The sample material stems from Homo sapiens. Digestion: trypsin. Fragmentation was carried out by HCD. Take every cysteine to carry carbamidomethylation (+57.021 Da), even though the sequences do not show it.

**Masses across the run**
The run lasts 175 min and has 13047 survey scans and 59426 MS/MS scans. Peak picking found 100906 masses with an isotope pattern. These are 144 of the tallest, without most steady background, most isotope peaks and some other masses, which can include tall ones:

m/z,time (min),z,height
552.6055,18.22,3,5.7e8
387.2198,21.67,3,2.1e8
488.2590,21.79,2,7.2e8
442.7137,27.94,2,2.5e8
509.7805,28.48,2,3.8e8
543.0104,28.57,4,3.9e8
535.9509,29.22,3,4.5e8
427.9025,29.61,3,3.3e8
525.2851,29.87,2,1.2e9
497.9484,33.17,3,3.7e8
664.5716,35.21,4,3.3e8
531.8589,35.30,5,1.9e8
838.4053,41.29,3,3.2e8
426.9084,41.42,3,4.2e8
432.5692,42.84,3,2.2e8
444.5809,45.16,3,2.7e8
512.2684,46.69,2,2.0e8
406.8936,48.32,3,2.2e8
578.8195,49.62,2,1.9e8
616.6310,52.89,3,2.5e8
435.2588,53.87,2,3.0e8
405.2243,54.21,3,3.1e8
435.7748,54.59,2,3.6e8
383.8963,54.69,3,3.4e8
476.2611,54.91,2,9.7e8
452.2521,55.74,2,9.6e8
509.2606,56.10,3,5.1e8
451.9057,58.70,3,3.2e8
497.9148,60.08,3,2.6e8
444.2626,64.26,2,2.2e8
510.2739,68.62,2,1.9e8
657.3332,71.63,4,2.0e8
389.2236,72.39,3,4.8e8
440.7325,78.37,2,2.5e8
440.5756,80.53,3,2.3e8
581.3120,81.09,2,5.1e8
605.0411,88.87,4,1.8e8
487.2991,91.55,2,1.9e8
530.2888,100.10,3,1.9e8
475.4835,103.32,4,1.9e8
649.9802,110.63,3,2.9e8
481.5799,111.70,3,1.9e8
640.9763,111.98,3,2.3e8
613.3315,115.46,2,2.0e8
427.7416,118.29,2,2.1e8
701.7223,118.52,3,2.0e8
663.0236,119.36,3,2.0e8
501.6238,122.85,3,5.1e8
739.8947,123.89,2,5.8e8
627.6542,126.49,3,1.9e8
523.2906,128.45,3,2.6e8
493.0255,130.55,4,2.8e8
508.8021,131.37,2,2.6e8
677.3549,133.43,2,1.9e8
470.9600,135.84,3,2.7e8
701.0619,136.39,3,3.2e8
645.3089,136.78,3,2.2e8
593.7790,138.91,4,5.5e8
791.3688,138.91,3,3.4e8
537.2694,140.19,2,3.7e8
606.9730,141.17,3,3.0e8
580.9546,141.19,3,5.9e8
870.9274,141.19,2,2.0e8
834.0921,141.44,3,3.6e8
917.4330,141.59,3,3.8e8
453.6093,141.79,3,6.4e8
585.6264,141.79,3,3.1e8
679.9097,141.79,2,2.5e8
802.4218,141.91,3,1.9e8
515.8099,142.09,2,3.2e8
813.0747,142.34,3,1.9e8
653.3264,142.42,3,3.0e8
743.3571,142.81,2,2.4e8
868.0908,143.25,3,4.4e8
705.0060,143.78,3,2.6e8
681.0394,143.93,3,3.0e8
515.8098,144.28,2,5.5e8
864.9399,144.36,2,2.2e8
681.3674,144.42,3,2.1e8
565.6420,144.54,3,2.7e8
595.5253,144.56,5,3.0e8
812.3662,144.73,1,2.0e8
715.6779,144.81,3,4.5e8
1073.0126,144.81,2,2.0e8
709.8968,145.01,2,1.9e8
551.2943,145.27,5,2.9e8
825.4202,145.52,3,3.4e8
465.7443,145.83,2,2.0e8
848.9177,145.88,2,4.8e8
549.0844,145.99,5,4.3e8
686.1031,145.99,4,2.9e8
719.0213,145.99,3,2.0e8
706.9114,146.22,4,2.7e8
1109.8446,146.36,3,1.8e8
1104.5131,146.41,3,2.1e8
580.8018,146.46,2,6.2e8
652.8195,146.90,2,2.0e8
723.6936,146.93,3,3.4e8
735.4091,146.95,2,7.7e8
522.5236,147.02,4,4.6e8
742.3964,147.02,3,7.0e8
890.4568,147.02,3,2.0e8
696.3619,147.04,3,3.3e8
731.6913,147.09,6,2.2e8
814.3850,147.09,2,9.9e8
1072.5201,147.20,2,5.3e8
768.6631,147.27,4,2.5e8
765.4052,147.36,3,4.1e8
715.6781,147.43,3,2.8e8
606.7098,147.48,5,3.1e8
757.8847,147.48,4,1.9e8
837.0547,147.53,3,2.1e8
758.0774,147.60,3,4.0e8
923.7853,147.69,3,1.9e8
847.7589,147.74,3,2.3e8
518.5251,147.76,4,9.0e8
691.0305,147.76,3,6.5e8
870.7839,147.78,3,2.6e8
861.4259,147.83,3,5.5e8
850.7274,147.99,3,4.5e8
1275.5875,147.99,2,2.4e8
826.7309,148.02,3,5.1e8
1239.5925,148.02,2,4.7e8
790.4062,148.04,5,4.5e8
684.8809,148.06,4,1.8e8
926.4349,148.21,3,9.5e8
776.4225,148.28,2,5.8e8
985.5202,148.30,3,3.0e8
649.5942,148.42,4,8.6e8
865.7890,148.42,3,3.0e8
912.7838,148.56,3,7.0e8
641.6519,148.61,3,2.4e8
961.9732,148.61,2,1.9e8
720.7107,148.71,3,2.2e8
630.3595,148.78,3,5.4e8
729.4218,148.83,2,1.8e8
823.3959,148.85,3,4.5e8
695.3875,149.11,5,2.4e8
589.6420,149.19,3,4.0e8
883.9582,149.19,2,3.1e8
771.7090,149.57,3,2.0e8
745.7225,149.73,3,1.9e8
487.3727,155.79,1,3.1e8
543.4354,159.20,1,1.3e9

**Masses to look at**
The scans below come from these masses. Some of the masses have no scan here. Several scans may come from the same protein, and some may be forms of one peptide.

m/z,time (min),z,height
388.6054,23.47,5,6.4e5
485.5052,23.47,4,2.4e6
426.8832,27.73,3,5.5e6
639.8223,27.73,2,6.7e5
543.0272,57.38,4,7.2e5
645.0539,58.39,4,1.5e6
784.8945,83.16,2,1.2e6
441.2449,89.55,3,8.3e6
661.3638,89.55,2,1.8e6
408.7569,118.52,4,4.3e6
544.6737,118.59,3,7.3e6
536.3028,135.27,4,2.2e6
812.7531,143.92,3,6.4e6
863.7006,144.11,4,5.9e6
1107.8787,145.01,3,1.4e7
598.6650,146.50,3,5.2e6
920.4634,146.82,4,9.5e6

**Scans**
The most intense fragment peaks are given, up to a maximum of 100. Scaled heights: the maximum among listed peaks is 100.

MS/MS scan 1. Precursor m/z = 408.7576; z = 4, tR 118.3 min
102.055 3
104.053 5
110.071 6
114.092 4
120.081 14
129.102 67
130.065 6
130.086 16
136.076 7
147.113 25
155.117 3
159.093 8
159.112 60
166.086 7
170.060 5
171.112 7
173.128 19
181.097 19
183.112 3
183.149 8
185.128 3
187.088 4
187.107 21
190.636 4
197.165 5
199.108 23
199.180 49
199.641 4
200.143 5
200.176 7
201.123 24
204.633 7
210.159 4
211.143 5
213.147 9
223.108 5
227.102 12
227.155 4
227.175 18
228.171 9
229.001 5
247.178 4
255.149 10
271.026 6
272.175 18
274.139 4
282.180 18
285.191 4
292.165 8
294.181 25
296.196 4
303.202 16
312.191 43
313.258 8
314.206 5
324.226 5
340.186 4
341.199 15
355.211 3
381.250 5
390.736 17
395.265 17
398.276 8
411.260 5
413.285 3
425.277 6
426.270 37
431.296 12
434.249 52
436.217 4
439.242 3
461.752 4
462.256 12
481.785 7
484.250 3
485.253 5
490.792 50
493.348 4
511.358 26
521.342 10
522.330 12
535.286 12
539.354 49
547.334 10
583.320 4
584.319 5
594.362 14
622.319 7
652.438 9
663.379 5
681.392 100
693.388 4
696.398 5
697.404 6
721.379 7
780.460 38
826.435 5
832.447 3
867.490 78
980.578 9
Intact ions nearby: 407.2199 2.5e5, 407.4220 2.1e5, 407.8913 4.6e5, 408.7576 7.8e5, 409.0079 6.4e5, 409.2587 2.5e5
Possible identities: {"KVPTIILSVSYKGVK": "99%"}
From: Ankyrin repeat and sterile alpha motif domain-containing protein 1B (ANKS1B, Q7Z6G8)
Identified fragments: {"y1-H2O": 129.102, "y1-NH3": 130.086, "imm Y": 136.076, "y1": 147.113, "SV-CO internal": 159.112, "PT-CO internal": 171.112, "LS-CO internal": 173.128, "PT-H2O internal": 181.097, "LS-H2O internal": 183.112, "SV internal": 187.107, "PT internal": 199.108, "II-CO internal": 199.180, "a2": 200.176, "LS internal": 201.123, "b4-H2O++": 204.633, "b2-H2O": 210.159, "b2-NH3": 211.143, "II internal": 227.175, "b2": 228.171, "SVS internal": 274.139, "y3-H2O": 285.191, "YK internal": 292.165, "PTI-H2O internal": 294.181, "ILS-H2O internal": 296.196, "y3": 303.202, "PTI internal": 312.191, "ILS internal": 314.206, "y6++": 341.199, "y7++": 390.736, "a4": 398.276, "VPTI internal": 411.260, "y4-H2O": 413.285, "PTII internal": 425.277, "b4": 426.270, "y4": 431.296, "y8++": 434.249, "SYKG internal": 436.217, "y9-H2O++": 481.785, "y9++": 490.792, "a5": 511.358, "b5-H2O": 521.342, "b5-NH3": 522.330, "b5": 539.354, "y10++": 547.334, "y5": 594.362, "b6": 652.438, "y6-H2O": 663.379, "y6": 681.392, "y7": 780.460, "y8": 867.490, "y9": 980.578}

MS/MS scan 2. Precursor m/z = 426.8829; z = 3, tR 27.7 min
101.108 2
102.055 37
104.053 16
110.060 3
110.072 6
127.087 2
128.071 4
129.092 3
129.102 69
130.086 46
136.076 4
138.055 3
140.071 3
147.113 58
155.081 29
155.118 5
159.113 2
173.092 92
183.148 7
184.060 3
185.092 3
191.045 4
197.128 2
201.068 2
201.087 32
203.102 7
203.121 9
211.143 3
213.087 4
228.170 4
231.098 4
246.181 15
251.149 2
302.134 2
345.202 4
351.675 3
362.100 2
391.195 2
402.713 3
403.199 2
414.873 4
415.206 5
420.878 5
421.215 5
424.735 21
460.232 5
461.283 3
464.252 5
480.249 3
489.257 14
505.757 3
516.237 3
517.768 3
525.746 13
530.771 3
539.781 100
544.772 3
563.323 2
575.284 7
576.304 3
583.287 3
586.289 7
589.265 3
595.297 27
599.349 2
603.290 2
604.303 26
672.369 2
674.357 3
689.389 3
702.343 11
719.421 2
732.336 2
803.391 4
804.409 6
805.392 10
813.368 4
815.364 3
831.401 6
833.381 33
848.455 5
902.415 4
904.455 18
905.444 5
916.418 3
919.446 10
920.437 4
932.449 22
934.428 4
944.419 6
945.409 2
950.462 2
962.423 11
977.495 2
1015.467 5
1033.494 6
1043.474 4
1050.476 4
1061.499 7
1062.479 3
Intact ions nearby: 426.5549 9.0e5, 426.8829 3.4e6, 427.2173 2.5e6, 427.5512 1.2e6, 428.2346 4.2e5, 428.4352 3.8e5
Possible identities: {"AETEERVSMVK": "99%"}
From: Protein FAM171B (FAM171B, Q6P995)
Identified fragments: {"imm K": 101.108, "imm E": 102.055, "imm M": 104.053, "y1-H2O": 129.102, "y1-NH3": 130.086, "y1": 147.113, "a2": 173.092, "b2": 201.087, "ET-CO internal": 203.102, "ET-H2O internal": 213.087, "ET internal": 231.098, "y2": 246.181, "b3": 302.134, "precursor-H2O+++": 420.878, "precursor-H2O+++ iso1": 421.215, "y7++": 424.735, "y4": 464.252, "y8-H2O++": 480.249, "y8++": 489.257, "TEER internal": 516.237, "y9-H2O++": 530.771, "y9++": 539.781, "y5": 563.323, "y10-H2O++": 595.297, "y10++": 604.303, "y6": 719.421, "b8": 902.415}
Probable second peptide in the scan: KVMDDLDRASK/3 at m/z 426.56, with b2 228.170, y4 461.283, b5 589.265, y6 689.389, b6 702.343, y8 919.446

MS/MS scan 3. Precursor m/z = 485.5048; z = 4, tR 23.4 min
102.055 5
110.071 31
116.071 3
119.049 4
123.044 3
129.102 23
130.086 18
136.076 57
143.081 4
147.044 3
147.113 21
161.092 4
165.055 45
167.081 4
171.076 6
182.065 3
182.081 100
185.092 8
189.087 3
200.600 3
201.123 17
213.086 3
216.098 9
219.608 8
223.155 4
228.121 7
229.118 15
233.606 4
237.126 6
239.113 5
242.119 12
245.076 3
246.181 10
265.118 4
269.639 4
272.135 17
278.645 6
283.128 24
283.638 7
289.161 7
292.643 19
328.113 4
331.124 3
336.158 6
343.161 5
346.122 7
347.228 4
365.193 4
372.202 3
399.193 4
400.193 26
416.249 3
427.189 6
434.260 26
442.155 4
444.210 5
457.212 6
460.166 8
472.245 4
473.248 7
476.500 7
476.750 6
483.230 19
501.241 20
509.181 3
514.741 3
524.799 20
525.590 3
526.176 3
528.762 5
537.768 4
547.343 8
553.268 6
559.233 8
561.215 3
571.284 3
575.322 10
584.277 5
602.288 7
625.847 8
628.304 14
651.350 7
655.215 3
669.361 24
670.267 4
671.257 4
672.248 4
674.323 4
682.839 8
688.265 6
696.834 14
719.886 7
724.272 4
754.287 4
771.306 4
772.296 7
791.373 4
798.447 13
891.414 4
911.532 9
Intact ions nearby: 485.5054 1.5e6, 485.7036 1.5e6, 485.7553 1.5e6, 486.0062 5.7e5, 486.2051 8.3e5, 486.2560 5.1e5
Possible identities: {"RDQTTSTTHINHISTVK": "99%"}
From: Protein FAM171B (FAM171B, Q6P995)
Identified fragments: {"imm H": 110.071, "y1-H2O": 129.102, "y1-NH3": 130.086, "y1": 147.113, "b3++": 200.600, "b4-H2O++": 242.119, "y2": 246.181, "b2": 272.135, "b5-H2O++": 292.643, "b6-H2O++": 336.158, "y3": 347.228, "HIN internal": 365.193, "a3": 372.202, "b3": 400.193, "y4-H2O": 416.249, "y4": 434.260, "a4": 473.248, "b4-H2O": 483.230, "b4": 501.241, "b9++": 514.741, "y9++": 524.799, "y5": 547.343, "b10++": 571.284, "y10++": 575.322, "b5-H2O": 584.277, "b5": 602.288, "y11++": 625.847, "b11++": 628.304, "y12++": 669.361, "b12++": 696.834, "y13++": 719.886, "y7": 798.447, "b8": 891.414, "y8": 911.532}

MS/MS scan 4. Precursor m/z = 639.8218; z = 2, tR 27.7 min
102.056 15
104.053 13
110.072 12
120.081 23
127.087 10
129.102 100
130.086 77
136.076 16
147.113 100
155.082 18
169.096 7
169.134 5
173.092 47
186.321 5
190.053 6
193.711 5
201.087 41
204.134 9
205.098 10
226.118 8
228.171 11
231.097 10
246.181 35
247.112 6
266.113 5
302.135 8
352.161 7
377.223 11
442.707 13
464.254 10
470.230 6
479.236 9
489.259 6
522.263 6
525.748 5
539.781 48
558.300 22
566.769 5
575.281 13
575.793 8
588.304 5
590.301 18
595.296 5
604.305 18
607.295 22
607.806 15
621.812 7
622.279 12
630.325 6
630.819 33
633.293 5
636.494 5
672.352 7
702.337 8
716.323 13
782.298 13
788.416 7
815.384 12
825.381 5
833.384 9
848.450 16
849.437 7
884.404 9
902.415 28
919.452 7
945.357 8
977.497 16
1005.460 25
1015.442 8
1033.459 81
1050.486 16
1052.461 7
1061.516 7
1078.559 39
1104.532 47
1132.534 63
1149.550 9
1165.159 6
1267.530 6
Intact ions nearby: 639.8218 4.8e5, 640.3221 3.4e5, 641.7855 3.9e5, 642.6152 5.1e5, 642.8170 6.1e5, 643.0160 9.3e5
Same neutral mass as scan 2, at another charge and at about the same time. Recurring here: that scan's b3, b8, y1, y2, y4, y8++, y9++ and y10++.
Possible identities: {"AETEERVSMVK": "99%"}
From: Protein FAM171B (FAM171B, Q6P995)
Identified fragments: {"imm E": 102.056, "imm M": 104.053, "y1-H2O": 129.102, "y1-NH3": 130.086, "y1": 147.113, "a2": 173.092, "b2": 201.087, "y2-H2O": 228.171, "ET internal": 231.097, "y2": 246.181, "b3": 302.135, "y3": 377.223, "b8-H2O++": 442.707, "y4": 464.254, "y8++": 489.259, "y9++": 539.781, "b10++": 566.769, "y10-H2O++": 595.296, "y10++": 604.305, "precursor-H2O++": 630.819, "b6": 716.323, "b7": 815.384, "b8-H2O": 884.404, "b8": 902.415, "y8": 977.497, "b9-H2O": 1015.442, "b9": 1033.459, "y9-NH3": 1061.516, "y9": 1078.559, "a10": 1104.532, "b10": 1132.534}

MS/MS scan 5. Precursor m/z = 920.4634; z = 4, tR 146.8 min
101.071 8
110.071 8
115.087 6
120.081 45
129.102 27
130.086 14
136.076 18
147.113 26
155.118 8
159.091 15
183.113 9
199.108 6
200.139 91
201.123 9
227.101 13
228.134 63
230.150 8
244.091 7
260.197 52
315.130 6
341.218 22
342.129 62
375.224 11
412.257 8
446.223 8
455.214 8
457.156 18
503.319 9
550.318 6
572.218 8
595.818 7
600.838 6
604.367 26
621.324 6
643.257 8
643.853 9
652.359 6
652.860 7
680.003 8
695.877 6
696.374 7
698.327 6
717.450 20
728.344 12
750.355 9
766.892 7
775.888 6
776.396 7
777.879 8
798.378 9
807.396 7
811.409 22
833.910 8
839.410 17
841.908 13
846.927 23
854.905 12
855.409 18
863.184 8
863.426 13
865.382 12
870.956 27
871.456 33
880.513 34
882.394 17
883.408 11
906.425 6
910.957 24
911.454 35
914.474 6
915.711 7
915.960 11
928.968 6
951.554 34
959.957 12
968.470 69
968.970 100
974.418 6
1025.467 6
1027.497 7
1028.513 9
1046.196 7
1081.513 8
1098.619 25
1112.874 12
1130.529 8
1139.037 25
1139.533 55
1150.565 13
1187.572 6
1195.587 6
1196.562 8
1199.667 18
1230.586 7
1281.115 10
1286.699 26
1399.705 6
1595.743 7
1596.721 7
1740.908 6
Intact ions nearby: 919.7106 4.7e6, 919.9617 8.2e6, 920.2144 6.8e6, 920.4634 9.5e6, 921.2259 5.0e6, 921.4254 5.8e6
Possible identities: {"NIIAEHEIRNISCAAQDPEDLSTFAYITKDLK via the M+3 peak": "98%"}
From: Ankyrin repeat and sterile alpha motif domain-containing protein 1B (ANKS1B, Q7Z6G8)
Identified fragments: {"imm Q": 101.071, "imm H": 110.071, "imm F": 120.081, "y1-H2O": 129.102, "y1-NH3": 130.086, "imm Y": 136.076, "y1": 147.113, "IS-H2O internal": 183.113, "PE-CO internal": 199.108, "a2": 200.139, "IS internal": 201.123, "PE internal": 227.101, "b2": 228.134, "TK internal": 230.150, "QD internal": 244.091, "y2": 260.197, "AQD internal": 315.130, "b3": 341.218, "DPE internal": 342.129, "y3": 375.224, "b4": 412.257, "PEDL internal": 455.214, "DPED internal": 457.156, "y4": 503.319, "b10++": 595.818, "y5": 604.367, "y11++": 643.853, "b11++": 652.359, "b11++ iso1": 652.860, "b12++": 695.877, "b12++ iso1": 696.374, "y6": 717.450, "b13-H2O++": 766.892, "b13++": 775.888, "b13++ iso1": 776.396, "b7": 807.396, "b14++": 811.409, "b15++": 846.927, "y15++": 870.956, "y15++ iso1": 871.456, "y7": 880.513, "b16++": 910.957, "b16++ iso1": 911.454, "y8": 951.554, "b17-NH3++": 959.957, "b17++": 968.470, "b17++ iso1": 968.970, "b19++": 1081.513, "y9": 1098.619, "b20++": 1139.037, "b20++ iso1": 1139.533, "y10": 1199.667, "b22-NH3++": 1230.586, "y11": 1286.699, "y15": 1740.908}

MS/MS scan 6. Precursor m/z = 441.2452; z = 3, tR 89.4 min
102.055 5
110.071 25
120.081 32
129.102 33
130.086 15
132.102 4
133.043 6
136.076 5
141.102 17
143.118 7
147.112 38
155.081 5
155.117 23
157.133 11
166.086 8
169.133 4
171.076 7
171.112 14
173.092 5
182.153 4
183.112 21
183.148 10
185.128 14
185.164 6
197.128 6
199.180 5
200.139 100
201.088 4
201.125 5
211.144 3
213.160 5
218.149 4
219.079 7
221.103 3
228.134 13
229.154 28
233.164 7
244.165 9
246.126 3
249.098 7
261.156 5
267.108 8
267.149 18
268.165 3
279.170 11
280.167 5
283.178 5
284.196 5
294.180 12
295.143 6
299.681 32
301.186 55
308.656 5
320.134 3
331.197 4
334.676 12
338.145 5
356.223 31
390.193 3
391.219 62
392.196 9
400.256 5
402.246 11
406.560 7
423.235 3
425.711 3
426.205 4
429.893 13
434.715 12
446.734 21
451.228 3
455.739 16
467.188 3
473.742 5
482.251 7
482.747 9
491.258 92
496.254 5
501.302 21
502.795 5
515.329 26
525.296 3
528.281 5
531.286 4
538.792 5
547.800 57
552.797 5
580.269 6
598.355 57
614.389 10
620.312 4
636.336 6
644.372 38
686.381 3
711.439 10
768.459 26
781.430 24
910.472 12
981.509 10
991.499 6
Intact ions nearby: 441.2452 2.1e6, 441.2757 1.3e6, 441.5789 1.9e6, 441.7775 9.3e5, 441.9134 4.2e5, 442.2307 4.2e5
Possible identities: {"NIIAEHEIRNI": "99%"}
From: Ankyrin repeat and sterile alpha motif domain-containing protein 1B (ANKS1B, Q7Z6G8)
Identified fragments: {"imm E": 102.055, "imm H": 110.071, "y1": 132.102, "a2": 200.139, "b2": 228.134, "AEH-H2O internal": 320.134, "AEH internal": 338.145, "y6++": 391.219, "y3": 402.246, "y7-H2O++": 446.734, "IAEH internal": 451.228, "y7++": 455.739, "AEHE internal": 467.188, "y8-H2O++": 482.251, "y8-NH3++": 482.747, "y8++": 491.258, "y4": 515.329, "b9++": 538.792, "y9++": 547.800, "y5": 644.372, "y6": 781.430, "y7": 910.472, "y8": 981.509}

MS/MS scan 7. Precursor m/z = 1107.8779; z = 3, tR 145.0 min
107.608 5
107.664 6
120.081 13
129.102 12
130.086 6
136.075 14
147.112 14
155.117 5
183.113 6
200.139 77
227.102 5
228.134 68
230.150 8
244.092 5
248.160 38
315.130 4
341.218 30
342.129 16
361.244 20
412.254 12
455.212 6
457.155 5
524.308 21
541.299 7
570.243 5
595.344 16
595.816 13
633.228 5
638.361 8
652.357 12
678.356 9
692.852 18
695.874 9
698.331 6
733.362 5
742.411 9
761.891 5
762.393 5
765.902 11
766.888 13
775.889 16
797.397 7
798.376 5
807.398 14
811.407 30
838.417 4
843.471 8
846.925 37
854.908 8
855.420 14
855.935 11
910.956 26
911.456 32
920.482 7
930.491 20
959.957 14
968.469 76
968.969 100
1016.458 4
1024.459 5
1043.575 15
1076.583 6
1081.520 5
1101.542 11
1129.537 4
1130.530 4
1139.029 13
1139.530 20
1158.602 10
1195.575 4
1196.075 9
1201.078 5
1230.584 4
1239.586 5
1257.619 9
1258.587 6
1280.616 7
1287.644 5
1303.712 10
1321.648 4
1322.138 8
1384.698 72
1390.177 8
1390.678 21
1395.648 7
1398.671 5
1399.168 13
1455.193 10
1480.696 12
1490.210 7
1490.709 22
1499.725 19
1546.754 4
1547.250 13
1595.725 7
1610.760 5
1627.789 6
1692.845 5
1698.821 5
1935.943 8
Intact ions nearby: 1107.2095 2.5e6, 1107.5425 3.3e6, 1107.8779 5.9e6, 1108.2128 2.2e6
Possible identities: {"NIIAEHEIRNISCAAQDPEDLSTFAYITK via the M+2 peak": "99%"}
From: Ankyrin repeat and sterile alpha motif domain-containing protein 1B (ANKS1B, Q7Z6G8)
Identified fragments: {"imm F": 120.081, "y1-H2O": 129.102, "y1-NH3": 130.086, "imm Y": 136.075, "y1": 147.112, "a2": 200.139, "PE internal": 227.102, "b2": 228.134, "y2-H2O": 230.150, "QD internal": 244.092, "y2": 248.160, "AQD internal": 315.130, "b3": 341.218, "DPE internal": 342.129, "y3": 361.244, "b4": 412.254, "PEDL internal": 455.212, "DPED internal": 457.155, "y4": 524.308, "b5": 541.299, "y5": 595.344, "b10++": 595.816, "b11++": 652.357, "b6": 678.356, "y12++": 692.852, "b12++": 695.874, "y6": 742.411, "b13-H2O++": 766.888, "b13++": 775.889, "b7": 807.398, "b14++": 811.407, "b15-NH3++": 838.417, "b15++": 846.925, "b16++": 910.956, "b16++ iso1": 911.456, "b8": 920.482, "y8": 930.491, "b17-NH3++": 959.957, "b17++": 968.469, "b17++ iso1": 968.969, "y9": 1043.575, "b9": 1076.583, "b19++": 1081.520, "precursor-NH3+++": 1101.542, "b20++": 1139.029, "b20++ iso1": 1139.530, "y10": 1158.602, "b21++": 1195.575, "b21++ iso1": 1196.075, "b22-NH3++": 1230.584, "b23-H2O++": 1280.616, "y11": 1287.644, "b11": 1303.712, "y23++": 1321.648, "y12": 1384.698, "y24++": 1390.177, "y24++ iso1": 1390.678, "b25++": 1398.671, "b25++ iso1": 1399.168, "y26++": 1490.210, "y26++ iso1": 1490.709, "y13": 1499.725, "y27++": 1546.754, "y27++ iso1": 1547.250, "y14-NH3": 1610.760, "y14": 1627.789, "b15": 1692.845, "y15": 1698.821, "b17": 1935.943}

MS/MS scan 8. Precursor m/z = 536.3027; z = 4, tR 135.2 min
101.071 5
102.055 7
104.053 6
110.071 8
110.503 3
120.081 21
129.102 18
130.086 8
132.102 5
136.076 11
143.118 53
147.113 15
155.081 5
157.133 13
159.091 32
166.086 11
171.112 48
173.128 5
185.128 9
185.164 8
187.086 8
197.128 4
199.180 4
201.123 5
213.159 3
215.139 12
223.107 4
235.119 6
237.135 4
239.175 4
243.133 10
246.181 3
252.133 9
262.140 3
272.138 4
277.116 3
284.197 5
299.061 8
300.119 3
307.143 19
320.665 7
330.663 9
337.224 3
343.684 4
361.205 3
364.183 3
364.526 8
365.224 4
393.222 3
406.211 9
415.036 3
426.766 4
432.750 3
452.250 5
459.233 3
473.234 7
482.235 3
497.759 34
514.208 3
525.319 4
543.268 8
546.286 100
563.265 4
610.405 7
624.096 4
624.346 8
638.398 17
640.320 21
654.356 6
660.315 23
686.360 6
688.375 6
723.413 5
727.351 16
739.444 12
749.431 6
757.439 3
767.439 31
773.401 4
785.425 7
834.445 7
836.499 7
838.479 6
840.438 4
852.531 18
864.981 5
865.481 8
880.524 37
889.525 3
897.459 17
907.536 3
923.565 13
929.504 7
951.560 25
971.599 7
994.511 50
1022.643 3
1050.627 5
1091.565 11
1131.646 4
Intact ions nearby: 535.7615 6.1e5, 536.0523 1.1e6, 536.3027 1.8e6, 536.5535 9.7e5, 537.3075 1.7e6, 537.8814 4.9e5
Possible identities: no peptide assigned

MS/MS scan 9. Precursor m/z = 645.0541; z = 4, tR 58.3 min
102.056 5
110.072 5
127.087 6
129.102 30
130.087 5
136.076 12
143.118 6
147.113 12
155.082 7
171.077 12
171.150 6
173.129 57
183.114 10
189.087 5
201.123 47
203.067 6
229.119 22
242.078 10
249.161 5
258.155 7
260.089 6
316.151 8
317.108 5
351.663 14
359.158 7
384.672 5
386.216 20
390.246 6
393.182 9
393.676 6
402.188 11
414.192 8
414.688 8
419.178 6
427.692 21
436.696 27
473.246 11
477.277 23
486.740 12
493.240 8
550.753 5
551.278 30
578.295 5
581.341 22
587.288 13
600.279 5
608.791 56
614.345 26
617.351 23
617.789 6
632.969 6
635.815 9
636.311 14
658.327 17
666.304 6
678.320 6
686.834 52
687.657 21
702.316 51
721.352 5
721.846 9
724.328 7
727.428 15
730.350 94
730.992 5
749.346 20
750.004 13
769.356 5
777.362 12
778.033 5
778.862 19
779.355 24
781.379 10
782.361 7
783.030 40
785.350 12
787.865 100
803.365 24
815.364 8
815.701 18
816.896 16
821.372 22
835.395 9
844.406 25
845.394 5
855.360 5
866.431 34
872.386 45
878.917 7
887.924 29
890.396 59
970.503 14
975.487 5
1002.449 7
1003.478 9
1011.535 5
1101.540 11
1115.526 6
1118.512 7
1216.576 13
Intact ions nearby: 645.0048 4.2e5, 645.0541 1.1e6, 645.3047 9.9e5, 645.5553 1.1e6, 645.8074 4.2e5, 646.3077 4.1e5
Possible identities: {"RTQSNDTSLDSGVDMNELHSSRK": "99%"}
From: Protein FAM171B (FAM171B, Q6P995)
Identified fragments: {"imm E": 102.056, "imm H": 110.072, "y1-H2O": 129.102, "y1-NH3": 130.087, "y1": 147.113, "TS-H2O internal": 171.077, "SL-CO internal": 173.129, "SL-H2O internal": 183.114, "TS internal": 189.087, "SL internal": 201.123, "DS internal": 203.067, "LD internal": 229.119, "DSG-H2O internal": 242.078, "b2": 258.155, "DSG internal": 260.089, "SLD internal": 316.151, "SND internal": 317.108, "b6++": 351.663, "DSGV internal": 359.158, "b3": 386.216, "y3": 390.246, "b7-H2O++": 393.182, "b7-NH3++": 393.676, "b7++": 402.188, "b8-H2O++": 436.696, "b4": 473.246, "y4": 477.277, "b9-H2O++": 493.240, "b10-H2O++": 550.753, "y9++": 551.278, "b5": 587.288, "y10-NH3++": 600.279, "y10++": 608.791, "y11++": 658.327, "y12-NH3++": 678.320, "y12++": 686.834, "b6": 702.316, "y13-H2O++": 721.352, "y13-NH3++": 721.846, "y6": 727.428, "y13++": 730.350, "y14-H2O++": 778.862, "y14-NH3++": 779.355, "b7-H2O": 785.350, "y14++": 787.865, "b7": 803.365, "y15-H2O++": 835.395, "y15++": 844.406, "b8-H2O": 872.386, "y16-H2O++": 878.917, "y16++": 887.924, "b8": 890.396, "y8": 970.503, "a9": 975.487, "b9": 1003.478, "y9": 1101.540, "b10": 1118.512, "y10": 1216.576}

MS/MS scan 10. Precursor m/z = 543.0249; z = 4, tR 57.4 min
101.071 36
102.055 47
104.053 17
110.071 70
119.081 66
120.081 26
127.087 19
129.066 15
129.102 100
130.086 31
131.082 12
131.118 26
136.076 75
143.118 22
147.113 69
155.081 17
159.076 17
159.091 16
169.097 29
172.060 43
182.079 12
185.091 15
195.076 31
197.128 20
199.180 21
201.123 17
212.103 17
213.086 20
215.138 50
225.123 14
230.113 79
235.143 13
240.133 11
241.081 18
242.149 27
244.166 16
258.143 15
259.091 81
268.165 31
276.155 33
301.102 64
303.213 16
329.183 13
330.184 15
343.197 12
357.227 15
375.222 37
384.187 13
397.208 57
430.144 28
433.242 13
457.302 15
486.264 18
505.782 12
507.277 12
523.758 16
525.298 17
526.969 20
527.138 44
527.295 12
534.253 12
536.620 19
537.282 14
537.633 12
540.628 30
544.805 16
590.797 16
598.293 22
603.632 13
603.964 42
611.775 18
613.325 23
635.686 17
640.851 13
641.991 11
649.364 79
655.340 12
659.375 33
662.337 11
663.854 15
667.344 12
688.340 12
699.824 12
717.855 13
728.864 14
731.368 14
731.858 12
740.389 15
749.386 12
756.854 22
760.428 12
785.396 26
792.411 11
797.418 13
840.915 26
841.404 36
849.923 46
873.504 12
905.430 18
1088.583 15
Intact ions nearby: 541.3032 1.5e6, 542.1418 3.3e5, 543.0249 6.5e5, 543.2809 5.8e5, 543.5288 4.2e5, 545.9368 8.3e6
Possible identities: {"TQLQENETHSQLTNLERK": "99%"}
From: Intraflagellar transport protein 74 homolog (IFT74, Q96LB3)
Identified fragments: {"imm Q": 101.071, "imm E": 102.055, "imm H": 110.071, "y1-H2O": 129.102, "y1-NH3": 130.086, "y1": 147.113, "b2-H2O": 212.103, "b2-NH3": 213.086, "b2": 230.113, "y2": 303.213, "SQL internal": 329.183, "b3": 343.197, "y9++": 544.805, "y10++": 613.325, "y11-NH3++": 655.340, "y5": 659.375, "y11++": 663.854, "y6": 760.428, "y13++": 785.396, "y14-H2O++": 840.915, "y14-NH3++": 841.404, "y14++": 849.923, "y7": 873.504, "y15-NH3++": 905.430}

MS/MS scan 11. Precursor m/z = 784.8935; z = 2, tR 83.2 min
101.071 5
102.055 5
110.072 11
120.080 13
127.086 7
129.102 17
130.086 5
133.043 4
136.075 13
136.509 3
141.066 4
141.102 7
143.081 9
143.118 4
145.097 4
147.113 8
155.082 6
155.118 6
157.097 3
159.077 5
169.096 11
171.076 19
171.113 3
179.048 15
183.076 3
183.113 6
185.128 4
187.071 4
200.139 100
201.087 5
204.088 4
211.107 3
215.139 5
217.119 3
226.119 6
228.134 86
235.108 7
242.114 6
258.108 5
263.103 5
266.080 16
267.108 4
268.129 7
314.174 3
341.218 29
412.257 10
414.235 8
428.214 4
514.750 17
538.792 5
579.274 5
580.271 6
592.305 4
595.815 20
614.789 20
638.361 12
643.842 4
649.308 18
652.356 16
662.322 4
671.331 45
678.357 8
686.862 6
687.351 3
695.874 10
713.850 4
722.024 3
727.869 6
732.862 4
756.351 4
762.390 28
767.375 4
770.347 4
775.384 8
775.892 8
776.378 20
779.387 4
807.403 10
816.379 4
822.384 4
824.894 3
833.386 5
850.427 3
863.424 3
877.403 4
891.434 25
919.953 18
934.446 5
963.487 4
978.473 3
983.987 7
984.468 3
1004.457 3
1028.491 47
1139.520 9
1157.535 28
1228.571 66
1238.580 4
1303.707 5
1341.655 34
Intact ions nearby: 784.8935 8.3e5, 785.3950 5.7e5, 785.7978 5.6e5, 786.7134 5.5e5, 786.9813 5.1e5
Relative to scan 6, this peptide measures about 247.06 Da heavier. Shared peaks include that scan's b2 and b9++. Shifted by that mass, divided by the ion's charge: that scan's y3 to 649.308 (y5 here), y4 to 762.390 (y6 here), y5 to 891.434 (y7 here), y6 to 1028.491 (y8 here), y6++ to 514.750 (y8++ here).
Possible identities: {"NIIAEHEIRNISC": "99%"}
From: Ankyrin repeat and sterile alpha motif domain-containing protein 1B (ANKS1B, Q7Z6G8)
Identified fragments: {"imm E": 102.055, "imm H": 110.072, "imm C(cam)": 133.043, "y1": 179.048, "AE-H2O internal": 183.076, "IA internal": 185.128, "a2": 200.139, "AE internal": 201.087, "b2-NH3": 211.107, "b2": 228.134, "y2": 266.080, "EH internal": 267.108, "b3": 341.218, "b4": 412.257, "y8++": 514.750, "b9++": 538.792, "y9++": 579.274, "b10++": 595.815, "y10++": 614.789, "b11-NH3++": 643.842, "y5": 649.308, "b11++": 652.356, "y11-H2O++": 662.322, "y11++": 671.331, "b6": 678.357, "b12-H2O++": 686.862, "b12++": 695.874, "y12++": 727.869, "y6": 762.390, "precursor-H2O++": 775.892, "precursor-NH3++": 776.378, "b7": 807.403, "y7": 891.434, "y8": 1028.491, "y9-H2O": 1139.520, "y9": 1157.535, "y10": 1228.571, "b11": 1303.707, "y11": 1341.655}

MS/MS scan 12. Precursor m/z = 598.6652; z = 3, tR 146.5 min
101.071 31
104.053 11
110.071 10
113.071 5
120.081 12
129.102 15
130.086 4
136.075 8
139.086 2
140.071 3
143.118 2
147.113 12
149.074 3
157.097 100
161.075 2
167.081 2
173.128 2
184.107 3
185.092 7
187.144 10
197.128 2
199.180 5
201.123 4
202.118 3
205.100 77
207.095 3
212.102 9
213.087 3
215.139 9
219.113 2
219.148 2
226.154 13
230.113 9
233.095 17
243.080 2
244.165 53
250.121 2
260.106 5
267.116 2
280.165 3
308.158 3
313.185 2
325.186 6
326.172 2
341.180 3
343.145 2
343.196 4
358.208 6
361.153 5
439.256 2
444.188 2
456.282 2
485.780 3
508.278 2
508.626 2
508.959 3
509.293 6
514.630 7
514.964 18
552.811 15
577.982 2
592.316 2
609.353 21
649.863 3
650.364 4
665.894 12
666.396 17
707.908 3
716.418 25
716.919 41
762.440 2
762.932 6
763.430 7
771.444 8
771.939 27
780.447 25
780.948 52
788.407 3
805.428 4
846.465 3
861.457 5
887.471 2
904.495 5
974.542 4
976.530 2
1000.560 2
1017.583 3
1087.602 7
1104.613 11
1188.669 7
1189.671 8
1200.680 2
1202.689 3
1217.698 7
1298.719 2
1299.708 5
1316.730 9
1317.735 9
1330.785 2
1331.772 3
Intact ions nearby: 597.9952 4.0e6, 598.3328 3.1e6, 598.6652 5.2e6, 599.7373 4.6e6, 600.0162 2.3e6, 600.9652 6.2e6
Possible identities: {"TMQTLLSLVRQYNPK via the M+2 peak": "99%"}
From: Hypoxanthine-guanine phosphoribosyltransferase (HPRT1, P00492)
Identified fragments: {"imm Q": 101.071, "imm M": 104.053, "y1-H2O": 129.102, "y1-NH3": 130.086, "imm Y": 136.075, "y1": 147.113, "LS-CO internal": 173.128, "NP-CO internal": 184.107, "TL-CO internal": 187.144, "TL-H2O internal": 197.128, "LS internal": 201.123, "QT-CO internal": 202.118, "a2": 205.100, "NP internal": 212.102, "TL internal": 215.139, "y2-H2O": 226.154, "QT internal": 230.113, "b2": 233.095, "y2": 244.165, "MQ internal": 260.106, "QTL-H2O internal": 325.186, "y3-NH3": 341.180, "b3-H2O": 343.145, "QTL internal": 343.196, "y3": 358.208, "b3": 361.153, "b4-H2O": 444.188, "QTLL internal": 456.282, "y8++": 509.293, "y9++": 552.811, "precursor-NH3+++": 592.316, "y10++": 609.353, "y11++": 665.894, "y11++ iso1": 666.396, "y12-NH3++": 707.908, "y12++": 716.418, "y12++ iso1": 716.919, "y13-H2O++": 771.444, "y13-NH3++": 771.939, "y13++": 780.447, "y13++ iso1": 780.948, "y6-NH3": 788.407, "y6": 805.428, "y7-NH3": 887.471, "y7": 904.495, "y8-NH3": 1000.560, "y8": 1017.583, "y9": 1104.613, "y10-NH3": 1200.680, "y10": 1217.698, "y11": 1330.785}

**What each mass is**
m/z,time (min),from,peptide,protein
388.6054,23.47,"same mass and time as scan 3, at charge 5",RDQTTSTTHINHISTVK,FAM171B
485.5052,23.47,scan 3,RDQTTSTTHINHISTVK,FAM171B
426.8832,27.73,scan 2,AETEERVSMVK,FAM171B
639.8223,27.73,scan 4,AETEERVSMVK,FAM171B
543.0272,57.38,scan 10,TQLQENETHSQLTNLERK,IFT74
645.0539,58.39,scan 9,RTQSNDTSLDSGVDMNELHSSRK,FAM171B
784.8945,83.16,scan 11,NIIAEHEIRNISC,ANKS1B
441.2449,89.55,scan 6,NIIAEHEIRNI,ANKS1B
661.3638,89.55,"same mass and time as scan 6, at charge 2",NIIAEHEIRNI,ANKS1B
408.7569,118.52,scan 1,KVPTIILSVSYKGVK,ANKS1B
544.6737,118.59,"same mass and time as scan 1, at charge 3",KVPTIILSVSYKGVK,ANKS1B
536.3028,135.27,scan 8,unknown,-
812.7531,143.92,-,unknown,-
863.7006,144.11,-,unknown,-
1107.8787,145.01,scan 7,NIIAEHEIRNISCAAQDPEDLSTFAYITK via the M+2 peak,ANKS1B
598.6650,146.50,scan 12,TMQTLLSLVRQYNPK via the M+2 peak,HPRT1
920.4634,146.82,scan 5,NIIAEHEIRNISCAAQDPEDLSTFAYITKDLK via the M+3 peak,ANKS1B

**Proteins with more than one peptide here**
- Scans 1, 5, 6, 7 and 11: 5 peptides of Ankyrin repeat and sterile alpha motif domain-containing protein 1B (ANKS1B, Q7Z6G8). These scans cover residues 1101-1115 and 1123-1154 of its 1248 residues.
- Scans 2, 3, 4 and 9: 3 peptides of Protein FAM171B (FAM171B, Q6P995). These scans cover residues 400-416, 445-455 and 697-719 of its 826 residues.